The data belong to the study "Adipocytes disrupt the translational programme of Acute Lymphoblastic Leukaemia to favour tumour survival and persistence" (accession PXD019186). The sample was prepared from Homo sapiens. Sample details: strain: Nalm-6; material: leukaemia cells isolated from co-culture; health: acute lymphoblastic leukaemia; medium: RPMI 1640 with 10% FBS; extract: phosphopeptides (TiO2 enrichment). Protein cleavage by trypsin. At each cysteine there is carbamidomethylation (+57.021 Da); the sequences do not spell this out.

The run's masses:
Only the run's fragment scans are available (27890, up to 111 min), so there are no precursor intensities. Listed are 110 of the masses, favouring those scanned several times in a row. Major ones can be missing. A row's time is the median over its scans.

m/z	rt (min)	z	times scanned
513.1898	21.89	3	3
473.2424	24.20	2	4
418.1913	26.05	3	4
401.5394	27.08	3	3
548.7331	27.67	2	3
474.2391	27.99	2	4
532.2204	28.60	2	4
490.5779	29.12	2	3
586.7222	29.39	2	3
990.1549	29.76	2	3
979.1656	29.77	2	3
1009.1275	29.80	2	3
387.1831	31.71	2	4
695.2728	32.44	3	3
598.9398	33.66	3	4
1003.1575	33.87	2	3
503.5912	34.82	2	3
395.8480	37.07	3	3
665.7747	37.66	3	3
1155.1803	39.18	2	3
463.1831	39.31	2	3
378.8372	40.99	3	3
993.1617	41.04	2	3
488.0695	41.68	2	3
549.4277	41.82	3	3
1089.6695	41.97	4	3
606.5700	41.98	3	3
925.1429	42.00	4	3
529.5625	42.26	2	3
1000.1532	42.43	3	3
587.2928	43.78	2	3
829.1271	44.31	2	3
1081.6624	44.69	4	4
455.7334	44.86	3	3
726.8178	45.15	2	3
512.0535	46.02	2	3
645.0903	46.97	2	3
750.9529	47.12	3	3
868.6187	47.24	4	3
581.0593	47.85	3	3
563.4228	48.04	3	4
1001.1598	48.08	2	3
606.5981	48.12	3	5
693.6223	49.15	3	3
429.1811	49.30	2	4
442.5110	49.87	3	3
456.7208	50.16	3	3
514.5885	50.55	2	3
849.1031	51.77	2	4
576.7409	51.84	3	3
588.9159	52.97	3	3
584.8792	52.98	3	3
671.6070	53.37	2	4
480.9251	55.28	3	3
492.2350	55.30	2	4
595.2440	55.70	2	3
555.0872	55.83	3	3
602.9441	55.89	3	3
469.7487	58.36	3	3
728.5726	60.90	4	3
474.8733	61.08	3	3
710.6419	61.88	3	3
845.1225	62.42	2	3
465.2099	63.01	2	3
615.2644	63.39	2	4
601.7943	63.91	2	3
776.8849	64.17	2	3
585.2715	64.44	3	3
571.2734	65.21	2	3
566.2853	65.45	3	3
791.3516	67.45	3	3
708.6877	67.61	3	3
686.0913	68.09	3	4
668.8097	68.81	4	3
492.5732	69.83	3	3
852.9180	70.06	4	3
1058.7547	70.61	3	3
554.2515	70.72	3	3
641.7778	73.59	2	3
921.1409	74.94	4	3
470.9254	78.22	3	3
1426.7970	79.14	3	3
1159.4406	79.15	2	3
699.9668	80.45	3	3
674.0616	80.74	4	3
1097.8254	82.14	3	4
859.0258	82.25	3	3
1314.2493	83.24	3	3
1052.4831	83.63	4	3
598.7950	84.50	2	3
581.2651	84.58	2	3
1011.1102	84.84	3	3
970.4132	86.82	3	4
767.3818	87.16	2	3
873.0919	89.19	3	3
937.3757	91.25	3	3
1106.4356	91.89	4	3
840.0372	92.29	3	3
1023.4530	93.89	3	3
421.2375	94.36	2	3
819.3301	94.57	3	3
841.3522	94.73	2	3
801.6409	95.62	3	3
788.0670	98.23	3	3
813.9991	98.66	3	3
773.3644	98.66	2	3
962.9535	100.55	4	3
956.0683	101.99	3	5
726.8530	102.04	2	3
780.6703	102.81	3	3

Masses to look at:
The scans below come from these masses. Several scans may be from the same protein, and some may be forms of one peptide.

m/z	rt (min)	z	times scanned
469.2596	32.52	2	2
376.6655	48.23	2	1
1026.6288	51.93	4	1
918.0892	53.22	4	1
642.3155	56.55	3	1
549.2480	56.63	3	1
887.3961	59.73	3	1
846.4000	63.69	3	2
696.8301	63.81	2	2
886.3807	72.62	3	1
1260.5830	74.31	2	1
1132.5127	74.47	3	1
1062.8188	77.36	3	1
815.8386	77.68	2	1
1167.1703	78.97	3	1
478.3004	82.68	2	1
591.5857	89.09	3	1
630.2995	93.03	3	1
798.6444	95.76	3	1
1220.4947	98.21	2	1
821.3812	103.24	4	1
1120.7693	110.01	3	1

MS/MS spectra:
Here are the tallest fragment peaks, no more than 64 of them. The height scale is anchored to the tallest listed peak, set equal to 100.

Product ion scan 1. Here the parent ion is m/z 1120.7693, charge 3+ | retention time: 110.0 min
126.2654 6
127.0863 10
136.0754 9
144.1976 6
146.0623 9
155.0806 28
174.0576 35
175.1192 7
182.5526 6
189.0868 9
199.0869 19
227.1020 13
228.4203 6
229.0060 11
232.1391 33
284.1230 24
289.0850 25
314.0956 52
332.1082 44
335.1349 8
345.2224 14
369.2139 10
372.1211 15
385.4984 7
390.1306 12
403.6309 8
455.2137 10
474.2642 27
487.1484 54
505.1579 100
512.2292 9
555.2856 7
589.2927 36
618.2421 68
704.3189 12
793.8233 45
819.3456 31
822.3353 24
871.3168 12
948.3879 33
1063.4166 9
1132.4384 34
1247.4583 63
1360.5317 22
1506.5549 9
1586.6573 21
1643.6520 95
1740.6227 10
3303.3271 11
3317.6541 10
Annotated peaks:
127.0863,int GP-CO
136.0754,imm Y
146.0623,a(1)
155.0806,int GP
174.0576,b(1)
175.1192,y(1)
227.1020,int PE
232.1391,y(2)
284.1230,int GPE
289.0850,b(2)
314.0956,int DTD-H2O
332.1082,int DTD
335.1349,int GNY
345.2224,y(3)
372.1211,b(3)-H2O
390.1306,b(3)
455.2137,int PELD
474.2642,y(4)
487.1484,b(4)-H2O
505.1579,b(4)
589.2927,y(5)
618.2421,b(5)
704.3189,y(6)
793.8233,y(14)-H3PO4++
819.3456,y(7)
822.3353,y(15)-H3PO4++
871.3168,y(15)++
948.3879,y(8)
1063.4166,y(9)
1132.4384,y(10)-H3PO4
1247.4583,y(11)-H3PO4
1360.5317,y(12)-H3PO4
1506.5549,b(12)
1586.6573,y(14)-H3PO4
1643.6520,y(15)-H3PO4
Candidate peptides:
1. (ac)-MDTDLYDEFGNYIGPELDS(ph)DEDDDELGR, 0.99
From: 116 kDa U5 small nuclear ribonucleoprotein component (EFTUD2, Q15029)

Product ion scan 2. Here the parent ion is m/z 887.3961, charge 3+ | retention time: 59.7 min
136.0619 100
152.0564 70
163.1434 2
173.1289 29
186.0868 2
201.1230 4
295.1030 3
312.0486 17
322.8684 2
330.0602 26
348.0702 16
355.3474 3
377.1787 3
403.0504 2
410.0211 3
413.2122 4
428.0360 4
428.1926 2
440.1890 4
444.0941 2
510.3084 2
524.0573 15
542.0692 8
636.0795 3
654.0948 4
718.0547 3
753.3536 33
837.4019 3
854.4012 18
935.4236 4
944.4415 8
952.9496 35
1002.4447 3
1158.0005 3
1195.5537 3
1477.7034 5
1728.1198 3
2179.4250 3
Annotated peaks:
173.1289,a(2)
201.1230,b(2)
377.1787,y(6)++
413.2122,y(3)
753.3536,y(6)
854.4012,y(7)
952.9496,y(18)-H3PO4++
1158.0005,y(22)-NH3++
1195.5537,y(10)
1477.7034,y(13)
Candidate peptides:
1. SIQGGSQPGGFS(ph)PGQNQVTPQDHEK, 0.90
From: Cleavage stimulation factor subunit 2 (CSTF2, P33240)

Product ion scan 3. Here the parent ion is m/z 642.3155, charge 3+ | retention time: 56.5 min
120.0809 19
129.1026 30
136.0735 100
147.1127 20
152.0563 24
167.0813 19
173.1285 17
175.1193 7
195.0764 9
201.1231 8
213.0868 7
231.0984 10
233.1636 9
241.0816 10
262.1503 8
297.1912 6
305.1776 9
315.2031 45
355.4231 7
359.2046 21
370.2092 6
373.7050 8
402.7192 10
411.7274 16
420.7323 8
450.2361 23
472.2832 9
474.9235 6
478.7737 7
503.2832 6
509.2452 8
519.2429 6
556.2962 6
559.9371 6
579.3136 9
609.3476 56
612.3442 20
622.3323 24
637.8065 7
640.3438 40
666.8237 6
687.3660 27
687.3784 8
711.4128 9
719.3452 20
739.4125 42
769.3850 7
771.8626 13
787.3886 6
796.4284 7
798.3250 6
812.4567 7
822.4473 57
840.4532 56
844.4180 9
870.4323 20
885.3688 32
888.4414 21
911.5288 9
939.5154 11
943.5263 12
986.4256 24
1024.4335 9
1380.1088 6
Annotated peaks:
129.1026,y(1)-H2O
147.1127,y(1)
201.1231,y(2)-NH3
297.1912,y(3)-H2O
315.2031,y(3)
370.2092,b(7)++
411.7274,b(8)-H2O++
420.7323,b(8)++
503.2832,y(5)
509.2452,b(5)-H2O
612.3442,a(6)
622.3323,b(6)-H2O
640.3438,b(6)
711.4128,a(7)
719.3452,y(14)-H2O++
739.4125,b(7)
787.3886,y(8)-H3PO4
798.3250,y(7)
822.4473,b(8)-H2O
840.4532,b(8)
885.3688,y(8)
888.4414,y(9)-H3PO4
911.5288,a(9)
939.5154,b(9)
986.4256,y(9)
Candidate peptides:
1. ESRPGLVTVTSS(ph)QSTPAK, 0.45
2. ESRPGLVTVTS(ph)SQSTPAK, 0.40
3. ESRPGLVTVTSSQST(ph)PAK, 0.05
The fragments leave the site open.
From: Denticleless protein homolog (DTL, Q9NZJ0)

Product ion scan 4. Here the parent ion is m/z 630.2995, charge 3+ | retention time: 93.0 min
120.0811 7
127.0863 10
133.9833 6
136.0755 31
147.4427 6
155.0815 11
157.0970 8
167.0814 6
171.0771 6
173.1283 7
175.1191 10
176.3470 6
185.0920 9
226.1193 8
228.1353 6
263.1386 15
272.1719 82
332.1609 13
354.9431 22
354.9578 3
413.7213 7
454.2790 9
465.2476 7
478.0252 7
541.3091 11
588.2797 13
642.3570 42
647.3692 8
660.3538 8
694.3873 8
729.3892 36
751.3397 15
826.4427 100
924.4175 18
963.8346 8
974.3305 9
Annotated peaks:
120.0811,imm F
127.0863,a(2)
136.0755,imm Y
155.0815,b(2)
157.0970,int PS-CO
167.0814,int PS-H2O
175.1191,y(1)
185.0920,int PS
226.1193,b(3)
272.1719,y(2)
413.7213,y(8)-H3PO4++
454.2790,y(4)-H3PO4
541.3091,y(5)-H3PO4
588.2797,b(6)
642.3570,y(6)-H3PO4
729.3892,y(7)-H3PO4
751.3397,b(7)
826.4427,y(8)-H3PO4
924.4175,y(8)
Candidate peptides:
1. GPASQFYITPSTSLS(ph)PR, 0.95
From: YLP motif-containing protein 1 (YLPM1, P49750)

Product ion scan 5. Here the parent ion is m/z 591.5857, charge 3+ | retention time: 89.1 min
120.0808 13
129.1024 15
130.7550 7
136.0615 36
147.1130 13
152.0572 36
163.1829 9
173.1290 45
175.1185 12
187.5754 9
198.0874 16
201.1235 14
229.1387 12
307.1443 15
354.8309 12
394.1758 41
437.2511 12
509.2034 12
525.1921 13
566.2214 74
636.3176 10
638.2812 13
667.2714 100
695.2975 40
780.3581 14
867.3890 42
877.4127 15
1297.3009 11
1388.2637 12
Annotated peaks:
129.1024,y(1)-H2O
147.1130,y(1)
173.1290,int LS-CO
201.1235,int LS
307.1443,y(2)
394.1758,y(3)
509.2034,y(4)
525.1921,b(5)-H3PO4
566.2214,y(5)
638.2812,b(6)-H3PO4
667.2714,y(6)
695.2975,b(7)-H3PO4
780.3581,y(7)
867.3890,y(8)
Candidate peptides:
1. NS(ph)PEDLGLSLTGDSCK, 0.99
From: TP53-binding protein 1 (TP53BP1, Q12888)

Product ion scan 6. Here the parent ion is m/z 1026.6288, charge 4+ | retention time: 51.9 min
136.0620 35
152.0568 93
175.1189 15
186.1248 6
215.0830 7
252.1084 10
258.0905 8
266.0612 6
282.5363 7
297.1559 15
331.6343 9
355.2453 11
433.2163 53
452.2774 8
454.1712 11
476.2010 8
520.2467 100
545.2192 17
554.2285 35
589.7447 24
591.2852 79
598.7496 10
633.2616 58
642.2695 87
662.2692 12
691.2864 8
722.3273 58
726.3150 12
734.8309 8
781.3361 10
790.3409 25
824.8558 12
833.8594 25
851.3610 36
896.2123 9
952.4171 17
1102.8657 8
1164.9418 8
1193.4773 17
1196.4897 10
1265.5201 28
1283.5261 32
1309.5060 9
Annotated peaks:
175.1189,y(1)
252.1084,b(2)
258.0905,int PC
297.1559,int PAQ
331.6343,b(6)++
433.2163,y(4)
454.1712,b(4)
476.2010,b(9)++
520.2467,y(5)
554.2285,b(11)-H2O++
589.7447,b(12)-H2O++
591.2852,y(6)
598.7496,b(12)++
633.2616,b(13)-H2O++
642.2695,b(13)++
662.2692,b(6)
722.3273,y(7)
726.3150,b(15)++
781.3361,b(16)-H2O++
790.3409,b(16)++
824.8558,b(17)-H3PO4++
851.3610,y(8)
952.4171,y(9)
1193.4773,y(12)-H3PO4
1196.4897,b(12)
1265.5201,b(13)-H2O
1283.5261,b(13)
Candidate peptides:
1. HNSDAHSTTSSASPAQS(ph)PCYSNQSDDGS(ph)DTEMASGSNR, 0.40
2. HNSDAHSTTSSASPAQSPCYS(ph)NQSDDGS(ph)DTEMASGSNR, 0.15
3. HNSDAHSTTSSASPAQSPCYSNQS(ph)DDGS(ph)DTEMASGSNR, 0.15
4. HNSDAHSTTSSASPAQSPCY(ph)SNQSDDGS(ph)DTEMASGSNR, 0.05
5. anything else, 0.25
The fragments leave the site open.
From: SIN3-HDAC complex-associated factor (SINHCAF, Q9NP50), if the peptide is right

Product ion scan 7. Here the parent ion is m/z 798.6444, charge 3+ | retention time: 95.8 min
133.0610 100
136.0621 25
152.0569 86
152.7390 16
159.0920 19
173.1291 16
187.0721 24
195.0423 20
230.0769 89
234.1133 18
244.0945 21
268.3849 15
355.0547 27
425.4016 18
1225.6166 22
Annotated peaks: nothing assigned
Candidate peptides: no reliable match

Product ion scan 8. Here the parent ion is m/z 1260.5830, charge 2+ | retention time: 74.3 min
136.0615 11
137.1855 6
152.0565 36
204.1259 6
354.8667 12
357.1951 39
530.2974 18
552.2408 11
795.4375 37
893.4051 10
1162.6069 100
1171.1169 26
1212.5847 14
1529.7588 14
Annotated peaks:
357.1951,int PMK
530.2974,y(5)
552.2408,b(5)
795.4375,y(8)-H3PO4
893.4051,y(8)
1529.7588,b(14)-H3PO4
Candidate peptides:
1. (pyro)-QSQQPMKPIS(ph)PVKDPVS(ph)PASQK, 0.55
2. anything else, 0.45
From: TP53-binding protein 1 (TP53BP1, Q12888), if the peptide is right

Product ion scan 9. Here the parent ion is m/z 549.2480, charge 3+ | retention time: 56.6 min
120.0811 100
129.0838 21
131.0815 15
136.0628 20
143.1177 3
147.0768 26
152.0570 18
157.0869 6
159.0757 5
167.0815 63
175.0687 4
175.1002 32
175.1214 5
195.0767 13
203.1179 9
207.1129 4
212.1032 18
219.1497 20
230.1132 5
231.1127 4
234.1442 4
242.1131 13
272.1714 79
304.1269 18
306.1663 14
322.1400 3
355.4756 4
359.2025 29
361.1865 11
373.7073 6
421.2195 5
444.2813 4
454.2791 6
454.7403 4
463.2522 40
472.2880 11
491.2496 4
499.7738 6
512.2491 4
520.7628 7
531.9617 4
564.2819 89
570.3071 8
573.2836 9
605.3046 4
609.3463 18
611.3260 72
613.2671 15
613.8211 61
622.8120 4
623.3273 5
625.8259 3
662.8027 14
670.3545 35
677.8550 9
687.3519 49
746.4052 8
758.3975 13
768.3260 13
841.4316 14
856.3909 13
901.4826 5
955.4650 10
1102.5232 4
Annotated peaks:
120.0811,imm F
147.0768,a(2)
175.0687,b(2)
175.1214,y(1)
272.1714,y(2)
304.1269,b(3)-H2O
306.1663,y(5)-H3PO4++
322.1400,b(3)
463.2522,y(8)-H3PO4++
512.2491,y(8)++
520.7628,y(9)-H3PO4++
564.2819,y(10)-H3PO4++
611.3260,y(5)-H3PO4
613.2671,y(10)++
613.8211,y(11)-H3PO4++
662.8027,y(11)++
687.3519,y(12)-H3PO4++
Candidate peptides:
1. SSFVSDNSLNRS(ph)PR, 0.80
2. SSFVSDNS(ph)LNRSPR, 0.15
The fragments leave the site open.
From: Ankyrin repeat domain-containing protein 12 (ANKRD12, Q6UB98)

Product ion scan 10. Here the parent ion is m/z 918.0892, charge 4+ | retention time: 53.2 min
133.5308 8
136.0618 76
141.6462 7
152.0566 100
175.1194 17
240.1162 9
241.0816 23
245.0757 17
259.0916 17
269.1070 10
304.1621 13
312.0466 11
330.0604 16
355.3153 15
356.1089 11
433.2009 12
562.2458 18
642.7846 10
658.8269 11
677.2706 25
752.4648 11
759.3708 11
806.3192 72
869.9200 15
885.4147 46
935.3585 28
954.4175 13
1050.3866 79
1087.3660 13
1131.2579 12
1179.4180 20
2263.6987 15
Annotated peaks:
175.1194,y(1)
269.1070,b(2)
304.1621,y(2)
433.2009,y(3)
562.2458,y(4)
677.2706,y(5)
806.3192,y(6)
935.3585,y(7)
1050.3866,y(8)
1179.4180,y(9)
Candidate peptides:
1. MHNLHGTKPPPS(ph)EGS(ph)DEEEEEEDEEDEEER, 0.40
2. MHNLHGT(ph)KPPPS(ph)EGSDEEEEEEDEEDEEER, 0.25
3. MHNLHGT(ph)KPPPSEGS(ph)DEEEEEEDEEDEEER, 0.25
The fragments leave the site open.
From: Glutamate-rich WD repeat-containing protein 1 (GRWD1, Q9BQ67)

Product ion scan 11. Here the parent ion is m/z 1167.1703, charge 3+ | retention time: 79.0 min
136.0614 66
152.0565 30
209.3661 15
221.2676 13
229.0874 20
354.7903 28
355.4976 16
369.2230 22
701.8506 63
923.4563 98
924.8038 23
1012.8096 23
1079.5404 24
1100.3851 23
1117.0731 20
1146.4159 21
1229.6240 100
Annotated peaks:
369.2230,y(3)
701.8506,y(13)++
923.4563,y(8)
1079.5404,y(10)
1117.0731,y(22)-H3PO4++
1229.6240,y(24)-H3PO4++
Candidate peptides:
1. GTEPS(ph)PGGT(ph)PQPSRPVS(ph)PAGPPEGVPEEAQPPR, 0.35
2. GT(ph)EPS(ph)PGGTPQPSRPVS(ph)PAGPPEGVPEEAQPPR, 0.10
3. GTEPS(ph)PGGT(ph)PQPS(ph)RPVSPAGPPEGVPEEAQPPR, 0.05
4. anything else, 0.50
The fragments leave the site open.
From: B-cell CLL/lymphoma 7 protein family member C (BCL7C, Q8WUZ0), if the peptide is right

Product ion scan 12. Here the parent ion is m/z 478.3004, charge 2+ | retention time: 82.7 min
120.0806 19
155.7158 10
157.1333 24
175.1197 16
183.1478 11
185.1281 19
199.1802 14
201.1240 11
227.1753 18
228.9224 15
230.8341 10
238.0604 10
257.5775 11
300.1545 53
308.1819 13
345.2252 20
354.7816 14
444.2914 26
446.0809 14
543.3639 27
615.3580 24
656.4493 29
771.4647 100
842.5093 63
Annotated peaks:
157.1333,a(2)
175.1197,y(1)
185.1281,b(2)
345.2252,y(3)
771.4647,y(7)
842.5093,y(8)
Candidate peptides:
1. LALEALVAR, 0.65
2. anything else, 0.35
From: Protein FAM83G (FAM83G, A6ND36), if the peptide is right

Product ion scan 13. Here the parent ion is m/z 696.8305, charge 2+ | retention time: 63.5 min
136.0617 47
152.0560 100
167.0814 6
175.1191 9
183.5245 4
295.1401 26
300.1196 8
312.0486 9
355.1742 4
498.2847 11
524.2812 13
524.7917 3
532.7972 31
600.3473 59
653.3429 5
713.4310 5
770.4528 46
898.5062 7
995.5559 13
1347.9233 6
Annotated peaks:
175.1191,y(1)
300.1196,b(3)-H3PO4
498.2847,y(9)++
532.7972,y(10)-H3PO4++
600.3473,y(5)
713.4310,y(6)
770.4528,y(7)
898.5062,y(8)
995.5559,y(9)
Candidate peptides:
1. TES(ph)PQGLPTVQR, 0.98
From: Zinc finger protein 40 (HIVEP1, P15822)

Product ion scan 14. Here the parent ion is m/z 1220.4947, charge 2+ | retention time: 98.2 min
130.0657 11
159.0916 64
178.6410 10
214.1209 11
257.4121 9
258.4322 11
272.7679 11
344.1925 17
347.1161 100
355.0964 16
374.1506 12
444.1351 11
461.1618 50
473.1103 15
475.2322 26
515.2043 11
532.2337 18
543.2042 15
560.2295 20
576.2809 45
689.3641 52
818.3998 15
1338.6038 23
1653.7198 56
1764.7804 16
Annotated peaks:
159.0916,imm W
344.1925,y(3)-H3PO4
347.1161,b(2)
374.1506,int CNV
444.1351,b(3)-NH3
461.1618,b(3)
475.2322,y(4)-H3PO4
532.2337,a(4)
543.2042,b(4)-NH3
560.2295,b(4)
576.2809,y(5)-H3PO4
689.3641,y(6)-H3PO4
818.3998,y(7)-H3PO4
1338.6038,y(11)-H3PO4
Candidate peptides:
1. WCNVQSTQDEFEELTMS(ph)QK, 0.98
From: Deoxycytidine kinase (DCK, P27707)

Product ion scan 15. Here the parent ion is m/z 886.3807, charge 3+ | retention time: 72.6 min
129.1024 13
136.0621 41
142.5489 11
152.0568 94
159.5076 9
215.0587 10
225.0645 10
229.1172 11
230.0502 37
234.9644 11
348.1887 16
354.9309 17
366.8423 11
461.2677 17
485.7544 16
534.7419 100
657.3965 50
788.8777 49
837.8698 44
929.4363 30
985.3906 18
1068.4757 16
Annotated peaks:
129.1024,y(1)-H2O
229.1172,b(2)
348.1887,y(3)
461.2677,y(4)
485.7544,y(9)-H3PO4++
534.7419,y(9)++
657.3965,y(6)
985.3906,b(9)-NH3
1068.4757,y(9)
Candidate peptides:
1. IDEDGENTQIEDTEPM(ox)S(ph)PVLNSK, 0.60
2. anything else, 0.40
From: TP53-binding protein 1 (TP53BP1, Q12888), if the peptide is right

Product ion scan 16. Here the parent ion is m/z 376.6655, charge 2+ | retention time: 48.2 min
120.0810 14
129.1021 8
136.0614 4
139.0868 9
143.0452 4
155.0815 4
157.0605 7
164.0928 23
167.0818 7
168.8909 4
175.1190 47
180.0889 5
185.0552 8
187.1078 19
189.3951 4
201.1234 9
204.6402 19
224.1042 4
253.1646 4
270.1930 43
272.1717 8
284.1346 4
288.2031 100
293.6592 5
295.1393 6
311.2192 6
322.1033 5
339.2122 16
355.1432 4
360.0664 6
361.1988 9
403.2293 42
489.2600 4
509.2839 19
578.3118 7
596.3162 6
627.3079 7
Annotated peaks: nothing assigned
Candidate peptides: no confident match

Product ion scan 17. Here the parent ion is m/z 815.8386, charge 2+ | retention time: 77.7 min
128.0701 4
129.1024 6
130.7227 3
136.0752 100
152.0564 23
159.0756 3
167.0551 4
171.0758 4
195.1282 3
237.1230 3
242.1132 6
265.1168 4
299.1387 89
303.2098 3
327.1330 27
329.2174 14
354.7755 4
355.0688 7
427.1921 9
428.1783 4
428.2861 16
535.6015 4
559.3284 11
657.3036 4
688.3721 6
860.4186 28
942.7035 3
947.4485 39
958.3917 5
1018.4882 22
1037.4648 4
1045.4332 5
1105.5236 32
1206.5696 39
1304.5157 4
Annotated peaks:
129.1024,y(1)-H2O
136.0752,imm Y
159.0756,int SA
237.1230,int YT-CO
265.1168,int YT
299.1387,a(2)
327.1330,b(2)
329.2174,y(3)-H3PO4
427.1921,y(3)
428.1783,b(3)
428.2861,y(4)-H3PO4
559.3284,y(5)-H3PO4
657.3036,y(5)
688.3721,y(6)-H3PO4
860.4186,y(8)-H3PO4
947.4485,y(9)-H3PO4
958.3917,y(8)
1018.4882,y(10)-H3PO4
1045.4332,y(9)
1105.5236,y(11)-H3PO4
1206.5696,y(12)-H3PO4
Candidate peptides:
1. YYTSASGDEMVS(ph)LK, 0.99
From: Heat shock protein HSP 90-alpha (HSP90AA1, P07900)

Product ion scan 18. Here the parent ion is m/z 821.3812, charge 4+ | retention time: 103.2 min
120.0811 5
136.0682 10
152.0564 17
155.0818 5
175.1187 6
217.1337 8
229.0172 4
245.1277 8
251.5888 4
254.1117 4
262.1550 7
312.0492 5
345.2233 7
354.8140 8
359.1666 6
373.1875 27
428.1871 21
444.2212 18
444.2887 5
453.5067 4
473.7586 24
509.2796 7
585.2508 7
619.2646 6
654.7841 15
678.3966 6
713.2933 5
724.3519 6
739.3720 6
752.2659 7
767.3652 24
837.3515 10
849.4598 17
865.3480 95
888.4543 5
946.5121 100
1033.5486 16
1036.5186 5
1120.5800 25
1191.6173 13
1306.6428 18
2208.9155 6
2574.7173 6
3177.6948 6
Annotated peaks:
120.0811,imm F
155.0818,int GP
175.1187,y(1)
217.1337,int PF-CO
245.1277,int PF
345.2233,y(3)
359.1666,b(3)
373.1875,int PFQ
428.1871,b(4)-H3PO4
444.2887,y(4)
473.7586,y(9)++
585.2508,int PSDGLD
619.2646,b(10)++
654.7841,b(11)++
678.3966,y(6)
752.2659,b(6)
767.3652,b(7)-H3PO4
837.3515,a(7)
849.4598,y(8)
865.3480,b(7)
946.5121,y(9)
1033.5486,y(10)
1120.5800,y(11)
1191.6173,y(12)
1306.6428,y(13)
Candidate peptides:
1. RSDS(ph)PEIPFQAAAGPSDGLDASSPGNSFVGLR, 0.98
From: TP53-binding protein 1 (TP53BP1, Q12888)

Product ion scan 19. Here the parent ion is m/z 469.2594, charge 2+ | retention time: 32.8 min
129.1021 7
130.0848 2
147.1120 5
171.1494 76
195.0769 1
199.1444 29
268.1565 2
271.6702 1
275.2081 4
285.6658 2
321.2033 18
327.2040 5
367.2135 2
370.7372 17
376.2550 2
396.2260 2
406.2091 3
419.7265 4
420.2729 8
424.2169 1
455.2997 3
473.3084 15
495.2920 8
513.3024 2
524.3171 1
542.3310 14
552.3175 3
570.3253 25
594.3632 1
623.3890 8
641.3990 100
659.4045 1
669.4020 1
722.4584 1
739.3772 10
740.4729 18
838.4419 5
Annotated peaks:
129.1021,y(1)-H2O
130.0848,y(1)-NH3
147.1120,y(1)
171.1494,a(2)
199.1444,b(2)
271.6702,y(5)-H3PO4++
275.2081,y(2)
321.2033,y(6)-H3PO4++
327.2040,int PTK
370.7372,y(7)-H3PO4++
376.2550,y(3)
419.7265,y(7)++
420.2729,precursor-H3PO4++
455.2997,y(4)-H2O
473.3084,y(4)
542.3310,y(5)-H3PO4
641.3990,y(6)-H3PO4
739.3772,y(6)
740.4729,y(7)-H3PO4
838.4419,y(7)
Candidate peptides:
1. VVVS(ph)PTKK, 0.99
From: Nucleolin (NCL, P19338)

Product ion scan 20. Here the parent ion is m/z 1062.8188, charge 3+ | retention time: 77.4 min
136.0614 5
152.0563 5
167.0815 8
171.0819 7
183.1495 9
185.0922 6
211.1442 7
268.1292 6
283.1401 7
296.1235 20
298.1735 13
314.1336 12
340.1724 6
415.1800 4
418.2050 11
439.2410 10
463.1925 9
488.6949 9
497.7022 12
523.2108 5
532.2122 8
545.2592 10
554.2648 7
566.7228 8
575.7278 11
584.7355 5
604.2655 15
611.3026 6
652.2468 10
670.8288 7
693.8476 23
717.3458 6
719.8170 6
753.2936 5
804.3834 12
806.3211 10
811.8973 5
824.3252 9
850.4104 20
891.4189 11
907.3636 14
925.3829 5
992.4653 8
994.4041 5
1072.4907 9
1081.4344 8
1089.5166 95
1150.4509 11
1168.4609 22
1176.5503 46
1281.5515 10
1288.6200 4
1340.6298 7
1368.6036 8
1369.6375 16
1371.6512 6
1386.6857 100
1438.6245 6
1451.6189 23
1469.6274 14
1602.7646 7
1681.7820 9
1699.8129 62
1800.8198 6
Annotated peaks:
167.0815,int PS-H2O
183.1495,int PL-CO
185.0922,int PS
211.1442,int PL
296.1235,int PSE-H2O
298.1735,int PLS
314.1336,int PSE
340.1724,b(3)-H3PO4
415.1800,int TPSE
418.2050,y(3)
439.2410,b(4)-H3PO4
463.1925,b(8)++
497.7022,b(9)-H2O++
545.2592,y(10)++
554.2648,b(5)-H3PO4
584.7355,b(11)-H2O++
604.2655,y(5)
611.3026,int PSEPLS
652.2468,b(5)
693.8476,y(13)++
717.3458,y(6)
753.2936,b(6)
804.3834,y(7)
806.3211,b(7)-H2O
824.3252,b(7)
850.4104,y(16)++
891.4189,y(8)
907.3636,b(8)-H2O
925.3829,b(8)
992.4653,y(9)
994.4041,b(9)-H2O
1072.4907,y(10)-NH3
1081.4344,b(10)-H2O
1089.5166,y(10)
1168.4609,b(11)-H2O
1176.5503,y(11)
1281.5515,b(12)-H2O
1288.6200,b(13)-H3PO4
1386.6857,y(13)
1469.6274,b(14)-H2O
1602.7646,y(15)
1699.8129,y(16)
Candidate peptides:
1. RNS(ph)VDTATSSSLSTPSEPLSPTSSLGEERN, 0.99
From: Glycogen [starch] synthase, muscle (GYS1, P13807)

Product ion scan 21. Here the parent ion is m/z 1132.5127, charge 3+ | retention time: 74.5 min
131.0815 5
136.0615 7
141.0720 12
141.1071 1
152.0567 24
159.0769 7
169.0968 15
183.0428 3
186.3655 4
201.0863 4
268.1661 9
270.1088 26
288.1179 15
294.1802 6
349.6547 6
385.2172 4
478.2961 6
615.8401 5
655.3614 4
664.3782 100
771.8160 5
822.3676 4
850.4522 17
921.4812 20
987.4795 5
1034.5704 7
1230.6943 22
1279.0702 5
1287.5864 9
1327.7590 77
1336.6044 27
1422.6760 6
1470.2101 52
Annotated peaks:
131.0815,a(2)
159.0769,b(2)
169.0968,int AP
201.0863,int EA
268.1661,int PAV
270.1088,b(3)-H2O
288.1179,b(3)
294.1802,int PPV
385.2172,y(3)
615.8401,y(11)++
655.3614,y(12)-H2O++
664.3782,y(12)++
850.4522,y(7)
921.4812,y(8)
1034.5704,y(9)
1230.6943,y(11)
1327.7590,y(12)
1336.6044,y(24)-H3PO4++
1470.2101,y(27)-H3PO4++
Candidate peptides:
1. GTEAPAVVT(ph)EEEDDDEETAPPVIAPRPDHTK, 0.55
2. GTEAPAVVTEEEDDDEET(ph)APPVIAPRPDHTK, 0.35
The fragments leave the site open.
From: Serine/threonine-protein kinase PAK 2 (PAK2, Q13177)

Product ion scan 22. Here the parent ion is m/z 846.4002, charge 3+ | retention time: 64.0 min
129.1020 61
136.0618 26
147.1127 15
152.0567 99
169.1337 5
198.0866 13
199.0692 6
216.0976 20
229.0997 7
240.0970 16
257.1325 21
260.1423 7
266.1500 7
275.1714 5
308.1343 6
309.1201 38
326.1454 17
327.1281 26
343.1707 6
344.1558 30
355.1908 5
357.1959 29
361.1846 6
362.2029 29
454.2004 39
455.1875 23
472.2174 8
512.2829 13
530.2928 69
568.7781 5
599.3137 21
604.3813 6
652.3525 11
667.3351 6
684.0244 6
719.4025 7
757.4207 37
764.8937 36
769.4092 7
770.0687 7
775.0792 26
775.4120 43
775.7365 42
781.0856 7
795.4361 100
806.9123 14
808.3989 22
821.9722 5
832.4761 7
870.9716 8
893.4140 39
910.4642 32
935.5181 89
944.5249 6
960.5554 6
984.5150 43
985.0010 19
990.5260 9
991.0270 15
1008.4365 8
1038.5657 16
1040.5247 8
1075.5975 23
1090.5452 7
Annotated peaks:
129.1020,y(1)-H2O
147.1127,y(1)
198.0866,b(2)-H2O
199.0692,b(2)-NH3
216.0976,b(2)
229.0997,int PM
260.1423,int MK
275.1714,y(2)
326.1454,b(3)-H2O
327.1281,b(3)-NH3
344.1558,b(3)
357.1959,int PMK
362.2029,y(3)
454.2004,b(4)-H2O
455.1875,b(4)-NH3
472.2174,b(4)
512.2829,y(5)-H2O
530.2928,y(5)
599.3137,y(6)-H3PO4
795.4361,y(8)-H3PO4
893.4140,y(8)
910.4642,y(9)-H3PO4
1008.4365,y(9)
1038.5657,y(10)-H3PO4
Candidate peptides:
1. QSQQPMKPIS(ph)PVKDPVS(ph)PASQK, 0.99
From: TP53-binding protein 1 (TP53BP1, Q12888)

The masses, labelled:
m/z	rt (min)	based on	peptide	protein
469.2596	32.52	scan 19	VVVS(ph)PTKK	NCL
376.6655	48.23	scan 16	unlabelled	-
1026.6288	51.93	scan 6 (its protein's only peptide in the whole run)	HNSDAHSTTSSASPAQS(ph)PCYSNQSDDGS(ph)DTEMASGSNR (only a guess)	SINHCAF, if the peptide is right (rests on one peptide)
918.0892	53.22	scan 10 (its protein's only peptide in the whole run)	MHNLHGTKPPPS(ph)EGS(ph)DEEEEEEDEEDEEER (site uncertain)	GRWD1 (rests on one peptide)
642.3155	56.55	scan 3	ESRPGLVTVTSS(ph)QSTPAK (site uncertain)	DTL
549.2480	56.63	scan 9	SSFVSDNSLNRS(ph)PR (site uncertain)	ANKRD12
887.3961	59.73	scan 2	SIQGGSQPGGFS(ph)PGQNQVTPQDHEK	CSTF2
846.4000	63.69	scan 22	QSQQPMKPIS(ph)PVKDPVS(ph)PASQK	TP53BP1
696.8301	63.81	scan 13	TES(ph)PQGLPTVQR	HIVEP1
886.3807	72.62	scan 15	IDEDGENTQIEDTEPM(ox)S(ph)PVLNSK (uncertain)	TP53BP1, if the peptide is right
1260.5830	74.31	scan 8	(pyro)-QSQQPMKPIS(ph)PVKDPVS(ph)PASQK (uncertain)	TP53BP1, if the peptide is right
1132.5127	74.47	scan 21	GTEAPAVVT(ph)EEEDDDEETAPPVIAPRPDHTK (site uncertain)	PAK2
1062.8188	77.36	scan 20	RNS(ph)VDTATSSSLSTPSEPLSPTSSLGEERN	GYS1
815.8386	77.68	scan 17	YYTSASGDEMVS(ph)LK	HSP90AA1
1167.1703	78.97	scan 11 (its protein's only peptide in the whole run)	GTEPS(ph)PGGT(ph)PQPSRPVS(ph)PAGPPEGVPEEAQPPR (only a guess)	BCL7C, if the peptide is right (rests on one peptide)
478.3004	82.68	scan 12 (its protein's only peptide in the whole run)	LALEALVAR (uncertain)	FAM83G, if the peptide is right (rests on one peptide)
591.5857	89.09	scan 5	NS(ph)PEDLGLSLTGDSCK	TP53BP1
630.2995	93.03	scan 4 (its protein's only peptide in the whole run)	GPASQFYITPSTSLS(ph)PR	YLPM1 (rests on one peptide)
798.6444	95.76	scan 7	unlabelled	-
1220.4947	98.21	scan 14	WCNVQSTQDEFEELTMS(ph)QK	DCK
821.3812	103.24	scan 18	RSDS(ph)PEIPFQAAAGPSDGLDASSPGNSFVGLR	TP53BP1
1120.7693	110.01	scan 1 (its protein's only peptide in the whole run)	(ac)-MDTDLYDEFGNYIGPELDS(ph)DEDDDELGR	EFTUD2 (rests on one peptide)

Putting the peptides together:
- Scans 5, 18 and 22: 3 peptides of TP53-binding protein 1 (TP53BP1, Q12888). These scans cover residues 499-514, 1085-1106 and 1459-1490 of its 1972 residues. Scans 8 and 15 may belong here too.